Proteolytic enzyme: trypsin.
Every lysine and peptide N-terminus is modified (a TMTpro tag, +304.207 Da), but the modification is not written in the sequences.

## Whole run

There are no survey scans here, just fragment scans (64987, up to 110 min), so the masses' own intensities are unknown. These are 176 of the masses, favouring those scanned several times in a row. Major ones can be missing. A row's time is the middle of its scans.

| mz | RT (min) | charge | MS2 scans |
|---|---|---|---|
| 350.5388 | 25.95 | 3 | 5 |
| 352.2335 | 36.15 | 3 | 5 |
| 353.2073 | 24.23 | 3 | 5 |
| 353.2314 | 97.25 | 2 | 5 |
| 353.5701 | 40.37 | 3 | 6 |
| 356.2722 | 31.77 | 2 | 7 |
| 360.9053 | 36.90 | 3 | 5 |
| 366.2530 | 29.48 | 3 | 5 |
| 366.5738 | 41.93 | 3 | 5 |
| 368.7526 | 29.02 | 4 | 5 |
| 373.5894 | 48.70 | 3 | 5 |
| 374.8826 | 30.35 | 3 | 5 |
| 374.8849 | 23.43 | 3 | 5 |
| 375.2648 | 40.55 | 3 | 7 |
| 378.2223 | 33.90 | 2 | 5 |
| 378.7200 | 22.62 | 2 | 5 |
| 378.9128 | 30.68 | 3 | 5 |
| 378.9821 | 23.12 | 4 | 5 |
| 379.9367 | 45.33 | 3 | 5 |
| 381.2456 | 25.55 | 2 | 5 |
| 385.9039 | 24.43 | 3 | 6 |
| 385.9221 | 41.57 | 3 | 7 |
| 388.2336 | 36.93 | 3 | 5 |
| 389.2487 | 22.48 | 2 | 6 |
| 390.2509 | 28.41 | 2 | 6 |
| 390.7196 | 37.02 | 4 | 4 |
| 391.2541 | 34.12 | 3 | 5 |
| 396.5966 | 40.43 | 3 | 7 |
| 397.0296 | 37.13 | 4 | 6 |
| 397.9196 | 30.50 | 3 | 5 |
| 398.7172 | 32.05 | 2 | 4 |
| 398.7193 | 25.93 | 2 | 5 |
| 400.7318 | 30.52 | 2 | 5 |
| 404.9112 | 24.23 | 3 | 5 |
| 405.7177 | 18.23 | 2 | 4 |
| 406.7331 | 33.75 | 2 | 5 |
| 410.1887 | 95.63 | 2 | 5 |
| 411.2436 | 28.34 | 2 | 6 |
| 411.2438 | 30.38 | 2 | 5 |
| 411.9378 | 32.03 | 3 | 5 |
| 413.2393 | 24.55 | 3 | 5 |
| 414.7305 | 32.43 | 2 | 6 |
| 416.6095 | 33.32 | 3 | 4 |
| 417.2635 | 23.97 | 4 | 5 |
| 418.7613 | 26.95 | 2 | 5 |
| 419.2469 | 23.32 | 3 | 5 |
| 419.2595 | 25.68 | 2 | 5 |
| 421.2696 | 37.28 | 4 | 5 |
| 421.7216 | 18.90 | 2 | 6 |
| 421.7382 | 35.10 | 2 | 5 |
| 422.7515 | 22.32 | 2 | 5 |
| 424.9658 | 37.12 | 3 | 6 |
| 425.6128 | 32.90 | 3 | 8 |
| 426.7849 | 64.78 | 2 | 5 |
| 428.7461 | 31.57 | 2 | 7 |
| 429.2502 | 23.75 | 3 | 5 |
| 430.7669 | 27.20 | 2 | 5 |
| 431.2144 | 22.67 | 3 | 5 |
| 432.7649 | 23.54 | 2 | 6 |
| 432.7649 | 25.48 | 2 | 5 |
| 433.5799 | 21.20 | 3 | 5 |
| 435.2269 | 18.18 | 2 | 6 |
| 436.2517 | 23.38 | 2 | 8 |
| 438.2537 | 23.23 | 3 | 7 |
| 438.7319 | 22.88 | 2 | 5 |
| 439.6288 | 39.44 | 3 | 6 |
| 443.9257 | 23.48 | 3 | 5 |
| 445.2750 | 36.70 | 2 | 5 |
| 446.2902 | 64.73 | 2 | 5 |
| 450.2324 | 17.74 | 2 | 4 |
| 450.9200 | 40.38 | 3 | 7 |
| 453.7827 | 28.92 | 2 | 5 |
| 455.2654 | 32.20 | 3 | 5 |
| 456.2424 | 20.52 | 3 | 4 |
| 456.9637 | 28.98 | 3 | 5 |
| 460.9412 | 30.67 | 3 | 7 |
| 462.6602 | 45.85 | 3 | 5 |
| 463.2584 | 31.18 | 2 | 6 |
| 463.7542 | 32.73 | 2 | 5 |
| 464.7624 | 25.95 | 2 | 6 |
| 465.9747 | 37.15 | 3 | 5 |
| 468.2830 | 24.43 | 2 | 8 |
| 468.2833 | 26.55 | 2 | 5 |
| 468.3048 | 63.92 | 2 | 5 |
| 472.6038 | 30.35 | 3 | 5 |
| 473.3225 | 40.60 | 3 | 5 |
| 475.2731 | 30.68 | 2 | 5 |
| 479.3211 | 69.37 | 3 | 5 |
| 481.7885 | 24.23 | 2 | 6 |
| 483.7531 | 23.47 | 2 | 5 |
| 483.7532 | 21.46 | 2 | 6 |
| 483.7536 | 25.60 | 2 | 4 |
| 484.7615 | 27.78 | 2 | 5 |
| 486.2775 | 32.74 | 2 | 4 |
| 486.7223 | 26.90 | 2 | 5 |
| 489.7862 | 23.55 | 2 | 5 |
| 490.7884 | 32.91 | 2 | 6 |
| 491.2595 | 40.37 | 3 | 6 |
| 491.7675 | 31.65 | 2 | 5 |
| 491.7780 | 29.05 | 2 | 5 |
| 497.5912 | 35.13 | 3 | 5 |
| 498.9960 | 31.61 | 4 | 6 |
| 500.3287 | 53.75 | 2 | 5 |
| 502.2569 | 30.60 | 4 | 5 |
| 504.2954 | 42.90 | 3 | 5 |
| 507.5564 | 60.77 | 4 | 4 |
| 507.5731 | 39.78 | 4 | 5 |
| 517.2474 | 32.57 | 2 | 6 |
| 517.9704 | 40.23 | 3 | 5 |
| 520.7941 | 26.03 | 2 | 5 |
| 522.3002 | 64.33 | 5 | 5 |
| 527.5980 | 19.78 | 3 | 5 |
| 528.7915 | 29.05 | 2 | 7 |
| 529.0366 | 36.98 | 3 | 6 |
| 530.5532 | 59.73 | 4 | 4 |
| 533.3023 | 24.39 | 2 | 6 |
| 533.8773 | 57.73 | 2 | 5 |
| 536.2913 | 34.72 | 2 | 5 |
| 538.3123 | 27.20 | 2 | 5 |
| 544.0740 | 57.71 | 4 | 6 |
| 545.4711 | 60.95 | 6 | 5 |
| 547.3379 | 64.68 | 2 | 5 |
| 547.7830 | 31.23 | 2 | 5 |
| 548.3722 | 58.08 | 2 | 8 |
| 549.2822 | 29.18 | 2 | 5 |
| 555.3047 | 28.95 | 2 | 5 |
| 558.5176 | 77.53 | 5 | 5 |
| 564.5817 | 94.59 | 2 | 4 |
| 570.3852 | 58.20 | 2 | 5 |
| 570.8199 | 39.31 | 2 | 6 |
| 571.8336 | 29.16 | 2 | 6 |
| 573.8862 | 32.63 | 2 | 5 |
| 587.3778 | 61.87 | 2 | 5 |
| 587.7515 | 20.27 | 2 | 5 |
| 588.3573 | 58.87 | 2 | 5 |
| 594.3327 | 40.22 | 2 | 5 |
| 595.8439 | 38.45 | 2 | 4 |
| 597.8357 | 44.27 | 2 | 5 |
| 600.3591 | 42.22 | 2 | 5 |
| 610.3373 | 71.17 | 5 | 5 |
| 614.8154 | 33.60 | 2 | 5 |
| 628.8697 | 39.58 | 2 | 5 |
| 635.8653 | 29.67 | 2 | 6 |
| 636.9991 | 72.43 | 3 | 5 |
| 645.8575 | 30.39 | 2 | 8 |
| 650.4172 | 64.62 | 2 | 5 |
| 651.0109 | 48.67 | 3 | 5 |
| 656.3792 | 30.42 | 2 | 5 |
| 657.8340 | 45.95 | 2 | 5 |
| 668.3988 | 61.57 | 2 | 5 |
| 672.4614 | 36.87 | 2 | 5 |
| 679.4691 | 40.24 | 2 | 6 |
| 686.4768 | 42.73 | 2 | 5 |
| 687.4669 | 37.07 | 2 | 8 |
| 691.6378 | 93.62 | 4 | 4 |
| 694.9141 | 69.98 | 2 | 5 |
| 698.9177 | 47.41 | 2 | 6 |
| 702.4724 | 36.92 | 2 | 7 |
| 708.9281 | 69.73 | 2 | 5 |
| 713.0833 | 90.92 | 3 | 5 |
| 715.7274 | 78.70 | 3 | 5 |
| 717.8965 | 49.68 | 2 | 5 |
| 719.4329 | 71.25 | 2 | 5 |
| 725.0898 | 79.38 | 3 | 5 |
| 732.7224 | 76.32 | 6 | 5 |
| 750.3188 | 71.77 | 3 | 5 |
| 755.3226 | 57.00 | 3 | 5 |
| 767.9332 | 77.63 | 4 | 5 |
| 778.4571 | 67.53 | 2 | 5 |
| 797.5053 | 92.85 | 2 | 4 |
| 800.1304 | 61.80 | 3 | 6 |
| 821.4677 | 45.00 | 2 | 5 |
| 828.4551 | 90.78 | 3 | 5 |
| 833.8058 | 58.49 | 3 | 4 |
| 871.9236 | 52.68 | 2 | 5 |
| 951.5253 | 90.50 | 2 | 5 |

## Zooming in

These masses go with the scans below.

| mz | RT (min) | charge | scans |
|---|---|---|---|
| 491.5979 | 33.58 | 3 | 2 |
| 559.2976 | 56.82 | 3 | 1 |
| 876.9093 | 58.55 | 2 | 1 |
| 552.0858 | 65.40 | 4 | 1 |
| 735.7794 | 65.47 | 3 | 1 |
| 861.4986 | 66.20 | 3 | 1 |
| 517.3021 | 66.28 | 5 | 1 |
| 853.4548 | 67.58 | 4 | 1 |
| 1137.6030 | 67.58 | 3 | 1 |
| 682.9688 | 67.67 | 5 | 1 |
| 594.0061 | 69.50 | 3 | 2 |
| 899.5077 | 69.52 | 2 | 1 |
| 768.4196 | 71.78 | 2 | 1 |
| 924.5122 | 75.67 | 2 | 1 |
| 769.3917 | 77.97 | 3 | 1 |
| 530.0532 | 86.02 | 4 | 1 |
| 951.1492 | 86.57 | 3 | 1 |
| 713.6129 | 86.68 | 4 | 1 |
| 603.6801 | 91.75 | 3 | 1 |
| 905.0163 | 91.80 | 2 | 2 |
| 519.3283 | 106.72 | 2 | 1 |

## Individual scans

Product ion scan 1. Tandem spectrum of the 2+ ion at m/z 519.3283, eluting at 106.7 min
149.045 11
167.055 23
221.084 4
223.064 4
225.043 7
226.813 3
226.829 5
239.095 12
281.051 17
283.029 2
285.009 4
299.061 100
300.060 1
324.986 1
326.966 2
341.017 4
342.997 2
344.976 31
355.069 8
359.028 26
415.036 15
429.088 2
Peak labels: none
What it could be: no peptide assigned

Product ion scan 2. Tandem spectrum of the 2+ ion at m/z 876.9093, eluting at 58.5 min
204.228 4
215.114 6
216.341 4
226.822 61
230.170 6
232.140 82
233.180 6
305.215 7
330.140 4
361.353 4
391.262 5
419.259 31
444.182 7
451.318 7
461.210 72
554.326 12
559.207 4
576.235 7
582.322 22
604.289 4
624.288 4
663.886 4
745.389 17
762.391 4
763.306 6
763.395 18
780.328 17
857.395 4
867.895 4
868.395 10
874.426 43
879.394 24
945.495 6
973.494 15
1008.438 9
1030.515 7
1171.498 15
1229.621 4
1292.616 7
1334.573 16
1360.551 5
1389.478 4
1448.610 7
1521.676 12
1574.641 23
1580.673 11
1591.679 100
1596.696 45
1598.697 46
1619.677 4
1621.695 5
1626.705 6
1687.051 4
Peak labels: 232.140 = y2+; 461.210 = y4+; 576.235 = y5+; 780.328 = y7+; 879.394 = y8+; 1008.438 = y9+; 1171.498 = y10+; 1334.573 = y11+; 419.259 = b1+; 582.322 = b2+; 745.389 = b3+; 874.426 = b4+; 973.494 = b5+; 1030.515 = b6+; 1292.616 = b8+; 1521.676 = b10+; 215.114 = y2-NH3+; 330.140 = y3-NH3+; 444.182 = y4-NH3+; 559.207 = y5-NH3+; 763.306 = y7-NH3+; 857.395 = b4-NH3+; 391.262 = a1+; 554.326 = a2+; 945.495 = a5+; 867.895 = p-H2O++; 868.395 = p-NH3++; 305.215 = intact tag
What it could be:
1) NYYEVGFDNDGR, probability 99%

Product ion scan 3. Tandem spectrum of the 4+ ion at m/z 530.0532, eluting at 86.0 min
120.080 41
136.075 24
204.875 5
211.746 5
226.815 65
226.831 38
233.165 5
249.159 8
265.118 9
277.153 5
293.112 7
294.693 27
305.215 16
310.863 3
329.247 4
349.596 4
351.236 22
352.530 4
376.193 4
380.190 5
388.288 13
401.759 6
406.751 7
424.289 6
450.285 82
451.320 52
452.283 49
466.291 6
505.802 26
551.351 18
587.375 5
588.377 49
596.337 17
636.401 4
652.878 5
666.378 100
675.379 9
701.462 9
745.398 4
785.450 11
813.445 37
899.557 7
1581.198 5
Peak labels: 451.320 = y1+; 588.377 = y2+; 294.693 = y2++; 701.462 = y3+; 351.236 = y3++; 401.759 = y4++; 899.557 = y5+; 450.285 = y5++; 596.337 = y7++; 652.878 = y8++; 452.283 = b1+; 551.351 = b2+; 666.378 = b3+; 813.445 = b4+; 505.802 = y6-H2O++; 424.289 = a1+; 785.450 = a4+; 249.159 = int(LY-CO); 265.118 = int(YE-CO); 277.153 = int(LY); 293.112 = int(YE); 120.080 = Imm-F; 136.075 = Imm-Y; 305.215 = intact tag
What it could be:
1) FVDFLYEPTLHK, probability 99%

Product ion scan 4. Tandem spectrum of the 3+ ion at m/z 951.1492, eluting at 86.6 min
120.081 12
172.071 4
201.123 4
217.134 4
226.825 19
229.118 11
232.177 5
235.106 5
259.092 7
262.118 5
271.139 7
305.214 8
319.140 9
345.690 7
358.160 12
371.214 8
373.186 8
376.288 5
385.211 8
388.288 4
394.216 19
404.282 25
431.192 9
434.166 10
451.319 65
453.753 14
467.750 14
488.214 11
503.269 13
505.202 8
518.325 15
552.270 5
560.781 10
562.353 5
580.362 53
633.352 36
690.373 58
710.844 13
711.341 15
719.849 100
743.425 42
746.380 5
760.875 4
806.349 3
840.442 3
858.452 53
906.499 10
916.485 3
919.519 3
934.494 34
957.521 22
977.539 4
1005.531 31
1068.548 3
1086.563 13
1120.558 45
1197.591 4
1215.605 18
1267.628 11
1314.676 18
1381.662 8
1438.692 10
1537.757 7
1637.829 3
Peak labels: 451.319 = y1+; 580.362 = y2+; 743.425 = y3+; 858.452 = y4+; 957.521 = y5+; 1086.563 = y6+; 1215.605 = y7+; 1314.676 = y8+; 404.282 = b1+; 518.325 = b2+; 633.352 = b3+; 690.373 = b4+; 934.494 = b6+; 1005.531 = b7+; 1120.558 = b8+; 1267.628 = b9+; 1381.662 = b10+; 1438.692 = b11+; 1537.757 = b12+; 562.353 = y2-H2O+; 840.442 = y4-H2O+; 1068.548 = y6-H2O+; 1197.591 = y7-H2O+; 916.485 = b6-H2O+; 376.288 = a1+; 906.499 = a6+; 977.539 = a7+; 172.071 = int(NG); 201.123 = int(VE-CO); 229.118 = int(VE); 259.092 = int(EE); 262.118 = int(FN); 271.139 = int(NGV); 319.140 = int(FNG); 358.160 = int(VEE); 373.186 = int(GPFA); 385.211 = int(GVVE); 431.192 = int(PFAD); 434.166 = int(DFNG); 120.081 = Imm-F; 305.214 = intact tag
What it could be:
1) VNDGPFADFNGVVEEVDYEK, probability 99%

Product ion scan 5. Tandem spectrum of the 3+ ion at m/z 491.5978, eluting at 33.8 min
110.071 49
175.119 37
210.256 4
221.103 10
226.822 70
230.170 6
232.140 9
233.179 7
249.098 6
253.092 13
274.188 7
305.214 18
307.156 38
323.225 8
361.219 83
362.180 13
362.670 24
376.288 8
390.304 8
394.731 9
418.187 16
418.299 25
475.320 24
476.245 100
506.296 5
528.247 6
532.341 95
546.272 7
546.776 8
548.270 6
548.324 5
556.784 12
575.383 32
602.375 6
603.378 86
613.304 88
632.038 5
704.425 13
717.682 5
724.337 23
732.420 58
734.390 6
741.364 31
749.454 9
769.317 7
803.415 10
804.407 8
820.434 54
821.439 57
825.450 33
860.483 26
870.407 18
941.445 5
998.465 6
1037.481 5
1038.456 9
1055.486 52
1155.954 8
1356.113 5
Peak labels: 175.119 = y1+; 274.188 = y2+; 361.219 = y3+; 476.245 = y4+; 613.304 = y5+; 307.156 = y5++; 741.364 = y6+; 870.407 = y7+; 941.445 = y8+; 998.465 = y9+; 1055.486 = y10+; 528.247 = y10++; 418.299 = b1+; 475.320 = b2+; 532.341 = b3+; 603.378 = b4+; 732.420 = b5+; 860.483 = b6+; 556.784 = b8++; 724.337 = y6-NH3+; 362.180 = y6-H2O++; 362.670 = y6-NH3++; 1037.481 = y10-H2O+; 1038.456 = y10-NH3+; 548.270 = b8-NH3++; 390.304 = a1+; 575.383 = a4+; 704.425 = a5+; 253.092 = int(HD); 110.071 = Imm-H; 305.214 = intact tag
What it could be:
1) LGGAQ[Deamidated]QHDSVR, probability 99%

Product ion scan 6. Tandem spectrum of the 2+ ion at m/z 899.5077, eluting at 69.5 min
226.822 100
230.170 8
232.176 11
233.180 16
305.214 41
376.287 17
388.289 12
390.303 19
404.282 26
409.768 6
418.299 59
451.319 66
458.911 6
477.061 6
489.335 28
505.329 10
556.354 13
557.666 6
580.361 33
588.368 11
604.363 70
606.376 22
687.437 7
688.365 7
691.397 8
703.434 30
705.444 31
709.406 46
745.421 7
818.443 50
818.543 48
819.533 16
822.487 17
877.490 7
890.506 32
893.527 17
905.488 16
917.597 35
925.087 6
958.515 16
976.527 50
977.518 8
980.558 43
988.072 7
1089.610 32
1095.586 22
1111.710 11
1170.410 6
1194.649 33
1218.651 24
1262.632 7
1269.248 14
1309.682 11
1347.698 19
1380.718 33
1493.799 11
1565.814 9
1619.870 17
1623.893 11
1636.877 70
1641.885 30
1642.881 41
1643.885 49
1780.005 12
Peak labels: 451.319 = y1+; 580.361 = y2+; 709.406 = y3+; 822.487 = y4+; 893.527 = y5+; 980.558 = y6+; 1095.586 = y7+; 1194.649 = y8+; 1309.682 = y9+; 1380.718 = y10+; 418.299 = b1+; 489.335 = b2+; 604.363 = b3+; 703.434 = b4+; 905.488 = b6+; 976.527 = b7+; 1089.610 = b8+; 1218.651 = b9+; 1347.698 = b10+; 691.397 = y3-H2O+; 958.515 = b7-H2O+; 390.303 = a1+; 877.490 = a6+; 890.506 = p-H2O++; 305.214 = intact tag
What it could be:
1) LADVDSAIEEK, probability 99%
Probable second peptide in the scan: VTTVLVPSQLQDKNNK, charge 3, m/z 899.54; its peaks: 505.329 = b2+; 606.376 = b3+; 705.444 = b4+; 917.597 = b6+; 1111.710 = y4+

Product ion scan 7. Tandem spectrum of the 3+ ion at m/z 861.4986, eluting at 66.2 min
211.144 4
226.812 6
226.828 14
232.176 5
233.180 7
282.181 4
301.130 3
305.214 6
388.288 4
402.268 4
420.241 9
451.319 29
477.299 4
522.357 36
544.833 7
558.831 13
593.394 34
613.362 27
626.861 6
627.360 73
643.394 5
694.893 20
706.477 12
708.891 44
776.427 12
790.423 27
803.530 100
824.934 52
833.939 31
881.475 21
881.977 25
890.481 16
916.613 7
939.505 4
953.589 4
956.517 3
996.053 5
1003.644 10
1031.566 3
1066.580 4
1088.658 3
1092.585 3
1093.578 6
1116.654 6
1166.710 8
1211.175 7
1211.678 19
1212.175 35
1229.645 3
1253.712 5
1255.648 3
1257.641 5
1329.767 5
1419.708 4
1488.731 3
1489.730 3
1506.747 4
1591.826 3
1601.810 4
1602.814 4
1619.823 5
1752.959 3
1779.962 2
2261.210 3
Peak labels: 451.319 = y1+; 522.357 = y2+; 593.394 = y3+; 706.477 = y4+; 803.530 = y5+; 402.268 = y5++; 916.613 = y6+; 1003.644 = y7+; 1166.710 = y8+; 1329.767 = y9+; 420.241 = b1+; 953.589 = b3+; 477.299 = b3++; 1116.654 = b4+; 558.831 = b4++; 1253.712 = b5+; 627.360 = b5++; 708.891 = b6++; 790.423 = b7++; 833.939 = b8++; 1779.962 = b9+; 890.481 = b9++; 1066.580 = b13++; 824.934 = b8-H2O++; 881.475 = b9-H2O++; 1088.658 = a4+; 211.144 = int(LP); 282.181 = int(PLA); 301.130 = int(YH); 305.214 = intact tag; 881.977 = b9-H2O++ isotope
What it could be:
1) DKTYHYYSLPLAAK, probability 99%

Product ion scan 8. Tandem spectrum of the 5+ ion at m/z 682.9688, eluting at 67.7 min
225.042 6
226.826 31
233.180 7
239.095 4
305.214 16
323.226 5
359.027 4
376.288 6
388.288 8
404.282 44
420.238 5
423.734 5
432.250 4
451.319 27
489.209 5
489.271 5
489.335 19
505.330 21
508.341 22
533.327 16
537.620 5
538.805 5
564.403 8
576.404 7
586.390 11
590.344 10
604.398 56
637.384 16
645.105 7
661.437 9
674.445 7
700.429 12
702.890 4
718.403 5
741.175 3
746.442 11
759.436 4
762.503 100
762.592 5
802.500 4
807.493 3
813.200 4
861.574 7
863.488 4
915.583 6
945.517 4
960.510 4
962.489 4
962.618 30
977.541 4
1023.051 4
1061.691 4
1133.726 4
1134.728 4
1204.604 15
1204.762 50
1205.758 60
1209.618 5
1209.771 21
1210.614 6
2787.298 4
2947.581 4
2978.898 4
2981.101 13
Peak labels: 451.319 = y1+; 508.341 = y2+; 637.384 = y3+; 807.493 = y5+; 420.238 = b1+; 533.327 = b2+; 590.344 = b3+; 718.403 = b4+; 960.510 = b7+; 746.442 = b9++; 505.330 = a2+; 305.214 = intact tag
What it could be:
1) DLGQQGGVKPEEVDWQDNGLEGK, probability 90%
Probable second peptide in the scan: VTVPTLK, charge 2, m/z 683.45; its peaks: 564.403 = y2+; 604.398 = b3+; 762.503 = y4+; 802.500 = b5+; 861.574 = y5+; 915.583 = b6+; 962.618 = y6+

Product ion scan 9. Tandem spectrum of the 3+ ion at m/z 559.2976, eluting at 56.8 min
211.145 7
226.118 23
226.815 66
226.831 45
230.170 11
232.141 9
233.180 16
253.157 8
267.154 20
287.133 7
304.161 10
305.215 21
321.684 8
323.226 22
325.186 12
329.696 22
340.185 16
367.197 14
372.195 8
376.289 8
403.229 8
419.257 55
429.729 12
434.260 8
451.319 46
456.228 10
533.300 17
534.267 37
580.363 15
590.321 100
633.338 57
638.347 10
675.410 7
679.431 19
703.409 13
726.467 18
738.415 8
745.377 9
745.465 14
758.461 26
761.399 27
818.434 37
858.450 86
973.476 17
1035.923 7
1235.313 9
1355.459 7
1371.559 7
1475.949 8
Peak labels: 304.161 = y2+; 403.229 = y3+; 534.267 = y4+; 633.338 = y5+; 761.399 = y6+; 858.450 = y7+; 429.729 = y7++; 973.476 = y8+; 419.257 = b1+; 533.300 = b2+; 590.321 = b3+; 703.409 = b4+; 818.434 = b5+; 287.133 = y2-NH3+; 372.195 = y6-H2O++; 675.410 = a4+; 226.118 = int(PQ); 325.186 = int(PQV); 456.228 = int(PQVM); 305.215 = intact tag
What it could be:
1) NNGIDPQVMVER, probability 99%

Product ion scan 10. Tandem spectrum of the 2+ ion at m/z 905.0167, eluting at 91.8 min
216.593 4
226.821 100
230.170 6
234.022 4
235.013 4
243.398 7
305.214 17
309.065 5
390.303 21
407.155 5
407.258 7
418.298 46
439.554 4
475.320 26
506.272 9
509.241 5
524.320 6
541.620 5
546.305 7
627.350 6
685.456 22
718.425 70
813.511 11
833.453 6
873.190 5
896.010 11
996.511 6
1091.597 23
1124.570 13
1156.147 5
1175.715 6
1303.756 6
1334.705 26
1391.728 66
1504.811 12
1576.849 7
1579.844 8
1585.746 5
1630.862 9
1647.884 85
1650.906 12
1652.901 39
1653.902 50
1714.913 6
Peak labels: 506.272 = y4+; 718.425 = y6+; 833.453 = y7+; 996.511 = y8+; 1124.570 = y9+; 1334.705 = y11+; 1391.728 = y12+; 418.298 = b1+; 475.320 = b2+; 685.456 = b4+; 813.511 = b5+; 1091.597 = b7+; 1303.756 = b9+; 390.303 = a1+; 896.010 = p-H2O++; 407.155 = int(QYD); 305.214 = intact tag
What it could be:
1) LGPIQYDLVSLMR, probability 99%

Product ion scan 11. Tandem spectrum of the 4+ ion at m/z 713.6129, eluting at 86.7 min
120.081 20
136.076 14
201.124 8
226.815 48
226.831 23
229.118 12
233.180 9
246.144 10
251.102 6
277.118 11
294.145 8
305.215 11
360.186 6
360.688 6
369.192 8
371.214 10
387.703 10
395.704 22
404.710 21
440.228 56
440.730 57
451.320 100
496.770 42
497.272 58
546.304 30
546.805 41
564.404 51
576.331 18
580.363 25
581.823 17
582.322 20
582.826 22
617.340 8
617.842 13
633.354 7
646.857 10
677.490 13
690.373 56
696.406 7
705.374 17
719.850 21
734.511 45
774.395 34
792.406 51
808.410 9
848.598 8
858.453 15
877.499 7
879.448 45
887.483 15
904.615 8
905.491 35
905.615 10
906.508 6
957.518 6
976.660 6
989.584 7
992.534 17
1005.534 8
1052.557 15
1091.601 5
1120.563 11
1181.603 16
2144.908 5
Same neutral mass as scan 4, at another charge and at about the same time. Recurring here: scan 4's b3+, b4+, b7+, b8+, y1+, y2+, y4+ and y5+.
Peak labels: 451.320 = y1+; 580.363 = y2+; 858.453 = y4+; 957.518 = y5+; 633.354 = b3+; 690.373 = b4+; 1005.534 = b7+; 1120.563 = b8+; 120.081 = Imm-F; 136.076 = Imm-Y; 305.215 = intact tag
What it could be:
1) VNDGPFADFNGVVEEVDYEK, probability 90%
Probable second peptide in the scan: GSSNSAAIVAAGLGILK, charge 3, m/z 713.10; its peaks: 564.404 = y2+; 677.490 = y3+; 734.511 = y4+; 808.410 = b6+; 879.448 = b7+; 904.615 = y6+; 992.534 = b8+; 1091.601 = b9+

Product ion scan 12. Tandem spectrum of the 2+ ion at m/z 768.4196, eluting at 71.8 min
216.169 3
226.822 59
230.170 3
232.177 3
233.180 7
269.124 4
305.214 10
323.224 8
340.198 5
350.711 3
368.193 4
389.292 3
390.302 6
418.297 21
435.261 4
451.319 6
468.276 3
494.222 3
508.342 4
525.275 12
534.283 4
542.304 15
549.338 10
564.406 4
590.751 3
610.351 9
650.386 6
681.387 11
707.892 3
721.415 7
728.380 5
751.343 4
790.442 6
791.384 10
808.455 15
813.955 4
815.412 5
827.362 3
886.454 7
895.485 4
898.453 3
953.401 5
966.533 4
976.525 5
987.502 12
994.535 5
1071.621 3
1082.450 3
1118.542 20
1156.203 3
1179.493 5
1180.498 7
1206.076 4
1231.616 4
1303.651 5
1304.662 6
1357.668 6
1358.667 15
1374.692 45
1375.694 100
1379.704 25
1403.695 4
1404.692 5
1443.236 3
Peak labels: 542.304 = y5+; 728.380 = y6+; 815.412 = y7+; 886.454 = y8+; 987.502 = y9+; 1118.542 = y10+; 418.297 = b1+; 549.338 = b2+; 650.386 = b3+; 721.415 = b4+; 808.455 = b5+; 994.535 = b6+; 525.275 = y5-NH3+; 790.442 = b5-H2O+; 976.525 = b6-H2O+; 390.302 = a1+; 966.533 = a6+; 269.124 = int(PGN); 368.193 = int(PGNV); 305.214 = intact tag
What it could be:
1) LMTASWPGNVR, probability 99%
Probable second peptide in the scan: YAAAVDLDPESDSYYYR, charge 3, m/z 768.04; its peaks: 610.351 = b3+; 681.387 = b4+; 751.343 = y5+; 895.485 = b6+; 953.401 = y7+; 1179.493 = y9+

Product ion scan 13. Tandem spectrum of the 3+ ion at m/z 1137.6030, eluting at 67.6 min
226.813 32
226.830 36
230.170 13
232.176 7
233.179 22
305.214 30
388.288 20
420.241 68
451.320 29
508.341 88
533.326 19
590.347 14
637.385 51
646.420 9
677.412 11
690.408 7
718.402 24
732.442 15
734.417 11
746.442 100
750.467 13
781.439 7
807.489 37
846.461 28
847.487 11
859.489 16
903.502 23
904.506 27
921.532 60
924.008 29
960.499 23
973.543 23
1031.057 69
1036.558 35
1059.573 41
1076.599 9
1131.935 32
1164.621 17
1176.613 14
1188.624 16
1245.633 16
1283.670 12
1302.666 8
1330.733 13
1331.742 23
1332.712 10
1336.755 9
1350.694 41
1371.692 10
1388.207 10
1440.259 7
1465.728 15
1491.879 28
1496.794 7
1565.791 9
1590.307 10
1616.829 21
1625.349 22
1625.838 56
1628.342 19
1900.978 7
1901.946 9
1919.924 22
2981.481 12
Same neutral mass as scan 8, at another charge and at about the same time. Recurring here: scan 8's b3+, b4+, b7+, b9++, y1+, y2+, y3+ and y5+.
Peak labels: 451.320 = y1+; 508.341 = y2+; 637.385 = y3+; 750.467 = y4+; 807.489 = y5+; 921.532 = y6+; 1036.558 = y7+; 1164.621 = y8+; 1350.694 = y9+; 1465.728 = y10+; 1919.924 = y14+; 1176.613 = y15++; 420.241 = b1+; 533.326 = b2+; 590.347 = b3+; 718.402 = b4+; 846.461 = b5+; 960.499 = b7+; 1059.573 = b8+; 1491.879 = b9+; 746.442 = b9++; 859.489 = b11++; 924.008 = b12++; 973.543 = b13++; 1031.057 = b14++; 1245.633 = b17++; 1302.666 = b18++; 904.506 = y6-NH3+; 690.408 = a4+; 1131.935 = p-NH3+++; 646.420 = int(GGVK); 305.214 = intact tag
What it could be:
1) DLGQQGGVKPEEVDWQDNGLEGK, probability 99%

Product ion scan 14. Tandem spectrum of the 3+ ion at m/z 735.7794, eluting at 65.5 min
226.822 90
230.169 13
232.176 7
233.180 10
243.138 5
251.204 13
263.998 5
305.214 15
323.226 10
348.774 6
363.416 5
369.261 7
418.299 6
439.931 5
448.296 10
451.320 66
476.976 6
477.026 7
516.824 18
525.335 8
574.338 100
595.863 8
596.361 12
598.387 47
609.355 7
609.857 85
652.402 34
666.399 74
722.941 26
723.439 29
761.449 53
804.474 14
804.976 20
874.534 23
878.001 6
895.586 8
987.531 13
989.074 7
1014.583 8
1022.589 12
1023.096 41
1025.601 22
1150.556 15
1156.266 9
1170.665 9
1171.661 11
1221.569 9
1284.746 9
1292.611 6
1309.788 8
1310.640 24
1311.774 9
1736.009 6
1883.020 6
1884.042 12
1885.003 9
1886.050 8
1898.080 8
Peak labels: 451.320 = y1+; 598.387 = y2+; 761.449 = y3+; 874.534 = y4+; 369.261 = b1++; 895.586 = b3+; 448.296 = b3++; 516.824 = b4++; 574.338 = b5++; 609.857 = b6++; 666.399 = b7++; 722.941 = b8++; 804.474 = b9++; 878.001 = b10++; 305.214 = intact tag; 723.439 = b8++ isotope; 804.976 = b9++ isotope
What it could be:
1) KSAHDALIYFK, probability 99%

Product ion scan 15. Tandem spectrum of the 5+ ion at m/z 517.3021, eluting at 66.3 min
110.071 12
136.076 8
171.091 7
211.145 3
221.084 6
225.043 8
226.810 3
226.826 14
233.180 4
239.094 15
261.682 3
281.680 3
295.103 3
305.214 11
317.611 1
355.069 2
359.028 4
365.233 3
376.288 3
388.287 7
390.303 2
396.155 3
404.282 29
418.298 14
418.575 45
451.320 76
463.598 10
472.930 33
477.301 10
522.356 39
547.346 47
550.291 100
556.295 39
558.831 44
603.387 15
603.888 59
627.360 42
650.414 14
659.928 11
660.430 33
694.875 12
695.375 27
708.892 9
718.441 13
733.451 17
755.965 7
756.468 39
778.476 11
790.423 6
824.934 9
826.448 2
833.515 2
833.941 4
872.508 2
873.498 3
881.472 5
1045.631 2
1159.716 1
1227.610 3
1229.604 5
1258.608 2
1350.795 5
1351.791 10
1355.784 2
The same neutral mass as scan 7, in a different charge state and at about the same time. The peaks in common include that scan's b3++, b4++, b5++, b6++, b7++, b8++, y1+ and y2+.
Peak labels: 451.320 = y1+; 522.356 = y2+; 261.682 = y2++; 477.301 = b3++; 558.831 = b4++; 627.360 = b5++; 418.575 = b5+++; 708.892 = b6++; 472.930 = b6+++; 790.423 = b7++; 833.941 = b8++; 556.295 = b8+++; 824.934 = b8-H2O++; 881.472 = b9-H2O++; 110.071 = Imm-H; 136.076 = Imm-Y; 305.214 = intact tag
What it could be:
1) DKTYHYYSLPLAAK, probability 98%

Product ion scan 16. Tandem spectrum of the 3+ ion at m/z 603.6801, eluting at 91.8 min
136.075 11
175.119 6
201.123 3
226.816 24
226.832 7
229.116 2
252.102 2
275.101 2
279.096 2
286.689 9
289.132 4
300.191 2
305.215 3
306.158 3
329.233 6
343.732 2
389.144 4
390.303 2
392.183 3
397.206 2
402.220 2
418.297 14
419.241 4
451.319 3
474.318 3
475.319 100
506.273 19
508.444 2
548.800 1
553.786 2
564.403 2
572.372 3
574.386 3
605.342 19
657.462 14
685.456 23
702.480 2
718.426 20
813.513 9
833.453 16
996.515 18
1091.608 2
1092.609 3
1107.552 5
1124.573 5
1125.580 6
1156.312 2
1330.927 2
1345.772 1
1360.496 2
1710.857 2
The same neutral mass as scan 10, in a different charge state and at about the same time. Recurring here: scan 10's b4+, b5+, b7+, y4+, y6+, y7+, y8+ and y9+.
Peak labels: 175.119 = y1+; 306.158 = y2+; 419.241 = y3+; 506.273 = y4+; 605.342 = y5+; 718.426 = y6+; 833.453 = y7+; 996.515 = y8+; 1124.573 = y9+; 418.297 = b1+; 475.319 = b2+; 572.372 = b3+; 685.456 = b4+; 813.513 = b5+; 1091.608 = b7+; 289.132 = y2-NH3+; 402.220 = y3-NH3+; 1107.552 = y9-NH3+; 553.786 = y9-H2O++; 390.303 = a1+; 657.462 = a4+; 201.123 = int(SL); 229.116 = int(DL); 279.096 = int(YD); 300.191 = int(LVS); 392.183 = int(YDL); 136.075 = Imm-Y; 305.215 = intact tag; 1092.609 = b7+ isotope; 1125.580 = y9+ isotope
What it could be:
1) LGPIQYDLVSLMR, probability 99%

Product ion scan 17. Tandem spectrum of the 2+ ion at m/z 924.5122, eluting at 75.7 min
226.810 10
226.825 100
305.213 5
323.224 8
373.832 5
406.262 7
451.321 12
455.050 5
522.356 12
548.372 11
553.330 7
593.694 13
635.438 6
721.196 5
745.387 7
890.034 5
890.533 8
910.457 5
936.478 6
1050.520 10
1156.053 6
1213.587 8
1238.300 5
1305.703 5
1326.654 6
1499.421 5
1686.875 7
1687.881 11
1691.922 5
Peak labels: 451.321 = y1+; 522.356 = y2+; 635.438 = y3+; 406.262 = b1+; 553.330 = b2+; 936.478 = b5+; 1050.520 = b6+; 1213.587 = b7+; 1326.654 = b8+; 305.213 = intact tag
What it could be:
1) TFYGYNYLAK, probability 99%

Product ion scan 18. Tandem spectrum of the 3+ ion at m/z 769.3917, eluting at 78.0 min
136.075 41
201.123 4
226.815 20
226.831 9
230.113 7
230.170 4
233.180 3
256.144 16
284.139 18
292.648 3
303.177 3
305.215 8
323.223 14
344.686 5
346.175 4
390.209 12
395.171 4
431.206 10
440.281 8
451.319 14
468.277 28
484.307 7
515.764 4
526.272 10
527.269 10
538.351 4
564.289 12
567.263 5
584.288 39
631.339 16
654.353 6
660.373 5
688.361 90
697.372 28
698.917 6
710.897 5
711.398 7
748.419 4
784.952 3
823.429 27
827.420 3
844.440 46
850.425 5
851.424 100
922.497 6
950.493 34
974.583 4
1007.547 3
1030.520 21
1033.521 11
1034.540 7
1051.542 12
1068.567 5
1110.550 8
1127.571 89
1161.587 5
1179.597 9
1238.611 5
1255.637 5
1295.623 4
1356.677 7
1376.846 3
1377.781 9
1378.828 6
Peak labels: 303.177 = y2+; 390.209 = y3+; 527.269 = y4+; 584.288 = y5+; 292.648 = y5++; 697.372 = y6+; 844.440 = y7+; 1030.520 = y8+; 515.764 = y8++; 1127.571 = y9+; 564.289 = y9++; 1255.637 = y10+; 1356.677 = y11+; 468.277 = b1+; 631.339 = b2+; 688.361 = b3+; 851.424 = b4+; 950.493 = b5+; 1051.542 = b6+; 1179.597 = b7+; 567.263 = y5-NH3+; 827.420 = y7-NH3+; 1110.550 = y9-NH3+; 1238.611 = y10-NH3+; 1033.521 = b6-H2O+; 1161.587 = b7-H2O+; 440.281 = a1+; 823.429 = a4+; 922.497 = a5+; 201.123 = int(VT); 230.113 = int(TQ); 256.144 = int(PW-CO); 284.139 = int(PW); 431.206 = int(PWF); 136.075 = Imm-Y; 305.215 = intact tag
What it could be:
1) YYGYVTQPWFIGHSQR, probability 99%

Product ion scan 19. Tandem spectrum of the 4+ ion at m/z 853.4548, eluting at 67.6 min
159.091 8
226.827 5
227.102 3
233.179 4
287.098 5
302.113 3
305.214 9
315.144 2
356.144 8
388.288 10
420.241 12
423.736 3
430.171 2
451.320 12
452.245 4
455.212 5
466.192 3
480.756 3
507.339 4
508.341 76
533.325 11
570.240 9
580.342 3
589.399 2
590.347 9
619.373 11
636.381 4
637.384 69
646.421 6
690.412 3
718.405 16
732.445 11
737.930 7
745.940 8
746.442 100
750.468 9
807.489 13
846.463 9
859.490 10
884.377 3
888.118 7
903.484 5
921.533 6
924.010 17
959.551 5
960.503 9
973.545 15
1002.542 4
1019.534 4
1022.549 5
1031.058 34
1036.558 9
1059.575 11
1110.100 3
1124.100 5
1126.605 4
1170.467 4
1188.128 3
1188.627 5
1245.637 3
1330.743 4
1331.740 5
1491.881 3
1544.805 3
Same neutral mass as scan 13, in a different charge state and at about the same time. Recurring here: that scan's b17++, y1+, y2+, y3+, y4+, y5+, y6+ and y7+.
Peak labels: 451.320 = y1+; 508.341 = y2+; 637.384 = y3+; 750.468 = y4+; 807.489 = y5+; 921.533 = y6+; 1036.558 = y7+; 420.241 = b1+; 533.325 = b2+; 590.347 = b3+; 718.405 = b4+; 846.463 = b5+; 903.484 = b6+; 960.503 = b7+; 1059.575 = b8+; 1491.881 = b9+; 746.442 = b9++; 859.490 = b11++; 924.010 = b12++; 973.545 = b13++; 1031.058 = b14++; 1124.100 = b15++; 1188.128 = b16++; 1245.637 = b17++; 619.373 = y3-H2O+; 1019.534 = y7-NH3+; 737.930 = b9-NH3++; 1022.549 = b14-NH3++; 690.412 = a4+; 227.102 = int(PE); 287.098 = int(DNG); 302.113 = int(DW); 315.144 = int(WQ); 356.144 = int(PEE); 430.171 = int(DWQ); 455.212 = int(PEEV); 570.240 = int(PEEVD); 589.399 = int(GVK); 646.421 = int(GGVK); 159.091 = Imm-W; 305.214 = intact tag; 1188.627 = b16++ isotope
What it could be:
1) DLGQQGGVKPEEVDWQDNGLEGK, probability 99%

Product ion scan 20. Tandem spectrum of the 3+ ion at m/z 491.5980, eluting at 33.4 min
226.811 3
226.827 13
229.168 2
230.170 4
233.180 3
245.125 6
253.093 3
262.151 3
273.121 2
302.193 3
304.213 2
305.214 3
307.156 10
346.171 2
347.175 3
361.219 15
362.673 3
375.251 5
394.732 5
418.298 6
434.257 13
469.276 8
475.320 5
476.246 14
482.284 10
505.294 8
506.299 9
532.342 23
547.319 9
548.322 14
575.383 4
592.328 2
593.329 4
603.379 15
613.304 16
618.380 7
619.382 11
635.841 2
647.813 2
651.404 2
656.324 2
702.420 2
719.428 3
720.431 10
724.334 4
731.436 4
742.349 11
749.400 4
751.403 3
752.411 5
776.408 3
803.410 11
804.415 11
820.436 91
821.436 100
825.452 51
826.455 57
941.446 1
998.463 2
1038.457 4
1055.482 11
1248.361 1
Same precursor as scan 5 and at about the same time. A modification may sit on another residue here, which would move the fragments between the two sites. Recurring here: scan 5's b4+, y3+, y4+, y5+, y5++, y8+, y9+ and y10+.
Peak labels: 361.219 = y3+; 476.246 = y4+; 613.304 = y5+; 307.156 = y5++; 742.349 = y6+; 941.446 = y8+; 998.463 = y9+; 1055.482 = y10+; 418.298 = b1+; 475.320 = b2+; 532.342 = b3+; 603.379 = b4+; 731.436 = b5+; 724.334 = y6-H2O+; 362.673 = y6-H2O++; 1038.457 = y10-NH3+; 575.383 = a4+; 305.214 = intact tag
What it could be:
1) LGGAQQ[Deamidated]HDSVR, probability 95%

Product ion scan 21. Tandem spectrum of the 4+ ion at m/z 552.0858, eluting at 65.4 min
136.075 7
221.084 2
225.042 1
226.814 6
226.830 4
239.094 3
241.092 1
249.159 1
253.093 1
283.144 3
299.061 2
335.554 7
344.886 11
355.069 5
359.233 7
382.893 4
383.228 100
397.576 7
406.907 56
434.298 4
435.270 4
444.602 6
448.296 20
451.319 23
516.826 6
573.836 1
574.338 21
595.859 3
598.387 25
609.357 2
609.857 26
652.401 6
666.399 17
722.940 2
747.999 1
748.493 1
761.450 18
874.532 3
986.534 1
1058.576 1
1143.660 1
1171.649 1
Same neutral mass as scan 14, in a different charge state and at about the same time. The peaks in common include that scan's b5++, b6++, b7++, b8++, y1+, y2+, y3+ and y4+.
Peak labels: 451.319 = y1+; 598.387 = y2+; 761.450 = y3+; 874.532 = y4+; 448.296 = b3++; 516.826 = b4++; 344.886 = b4+++; 574.338 = b5++; 383.228 = b5+++; 609.857 = b6++; 406.907 = b6+++; 666.399 = b7++; 444.602 = b7+++; 722.940 = b8++; 253.093 = int(HD); 136.075 = Imm-Y
What it could be:
1) KSAHDALIYFK, probability 99%

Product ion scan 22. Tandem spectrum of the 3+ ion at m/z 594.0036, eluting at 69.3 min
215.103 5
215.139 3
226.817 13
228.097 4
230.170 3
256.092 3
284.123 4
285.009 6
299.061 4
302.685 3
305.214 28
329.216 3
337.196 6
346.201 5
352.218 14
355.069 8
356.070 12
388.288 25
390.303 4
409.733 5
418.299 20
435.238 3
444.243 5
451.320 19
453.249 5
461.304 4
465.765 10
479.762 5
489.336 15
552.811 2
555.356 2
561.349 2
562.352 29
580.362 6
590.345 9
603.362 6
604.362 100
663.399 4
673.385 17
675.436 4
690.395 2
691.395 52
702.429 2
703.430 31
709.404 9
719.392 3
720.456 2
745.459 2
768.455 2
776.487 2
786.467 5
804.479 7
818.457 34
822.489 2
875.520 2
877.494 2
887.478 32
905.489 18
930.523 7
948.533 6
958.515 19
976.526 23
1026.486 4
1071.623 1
Peak labels: none
What it could be: no peptide assigned

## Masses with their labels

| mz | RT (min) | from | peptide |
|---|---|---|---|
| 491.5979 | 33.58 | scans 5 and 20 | LGGAQ[Deamidated]QHDSVR |
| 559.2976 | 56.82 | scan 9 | NNGIDPQVMVER |
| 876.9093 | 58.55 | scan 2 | NYYEVGFDNDGR |
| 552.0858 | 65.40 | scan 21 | KSAHDALIYFK |
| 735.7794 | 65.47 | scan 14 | KSAHDALIYFK |
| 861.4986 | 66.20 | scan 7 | DKTYHYYSLPLAAK |
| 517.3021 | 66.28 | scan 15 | DKTYHYYSLPLAAK |
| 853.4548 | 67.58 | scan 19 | DLGQQGGVKPEEVDWQDNGLEGK |
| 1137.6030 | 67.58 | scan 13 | DLGQQGGVKPEEVDWQDNGLEGK |
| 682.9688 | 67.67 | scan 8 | DLGQQGGVKPEEVDWQDNGLEGK |
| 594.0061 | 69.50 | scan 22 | not assigned |
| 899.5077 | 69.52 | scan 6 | LADVDSAIEEK |
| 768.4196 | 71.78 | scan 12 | LMTASWPGNVR |
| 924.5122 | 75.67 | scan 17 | TFYGYNYLAK |
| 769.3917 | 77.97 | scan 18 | YYGYVTQPWFIGHSQR |
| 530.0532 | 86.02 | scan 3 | FVDFLYEPTLHK |
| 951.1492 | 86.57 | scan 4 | VNDGPFADFNGVVEEVDYEK |
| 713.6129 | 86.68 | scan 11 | VNDGPFADFNGVVEEVDYEK |
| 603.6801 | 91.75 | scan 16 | LGPIQYDLVSLMR |
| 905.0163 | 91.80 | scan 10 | LGPIQYDLVSLMR |
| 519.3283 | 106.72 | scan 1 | not assigned |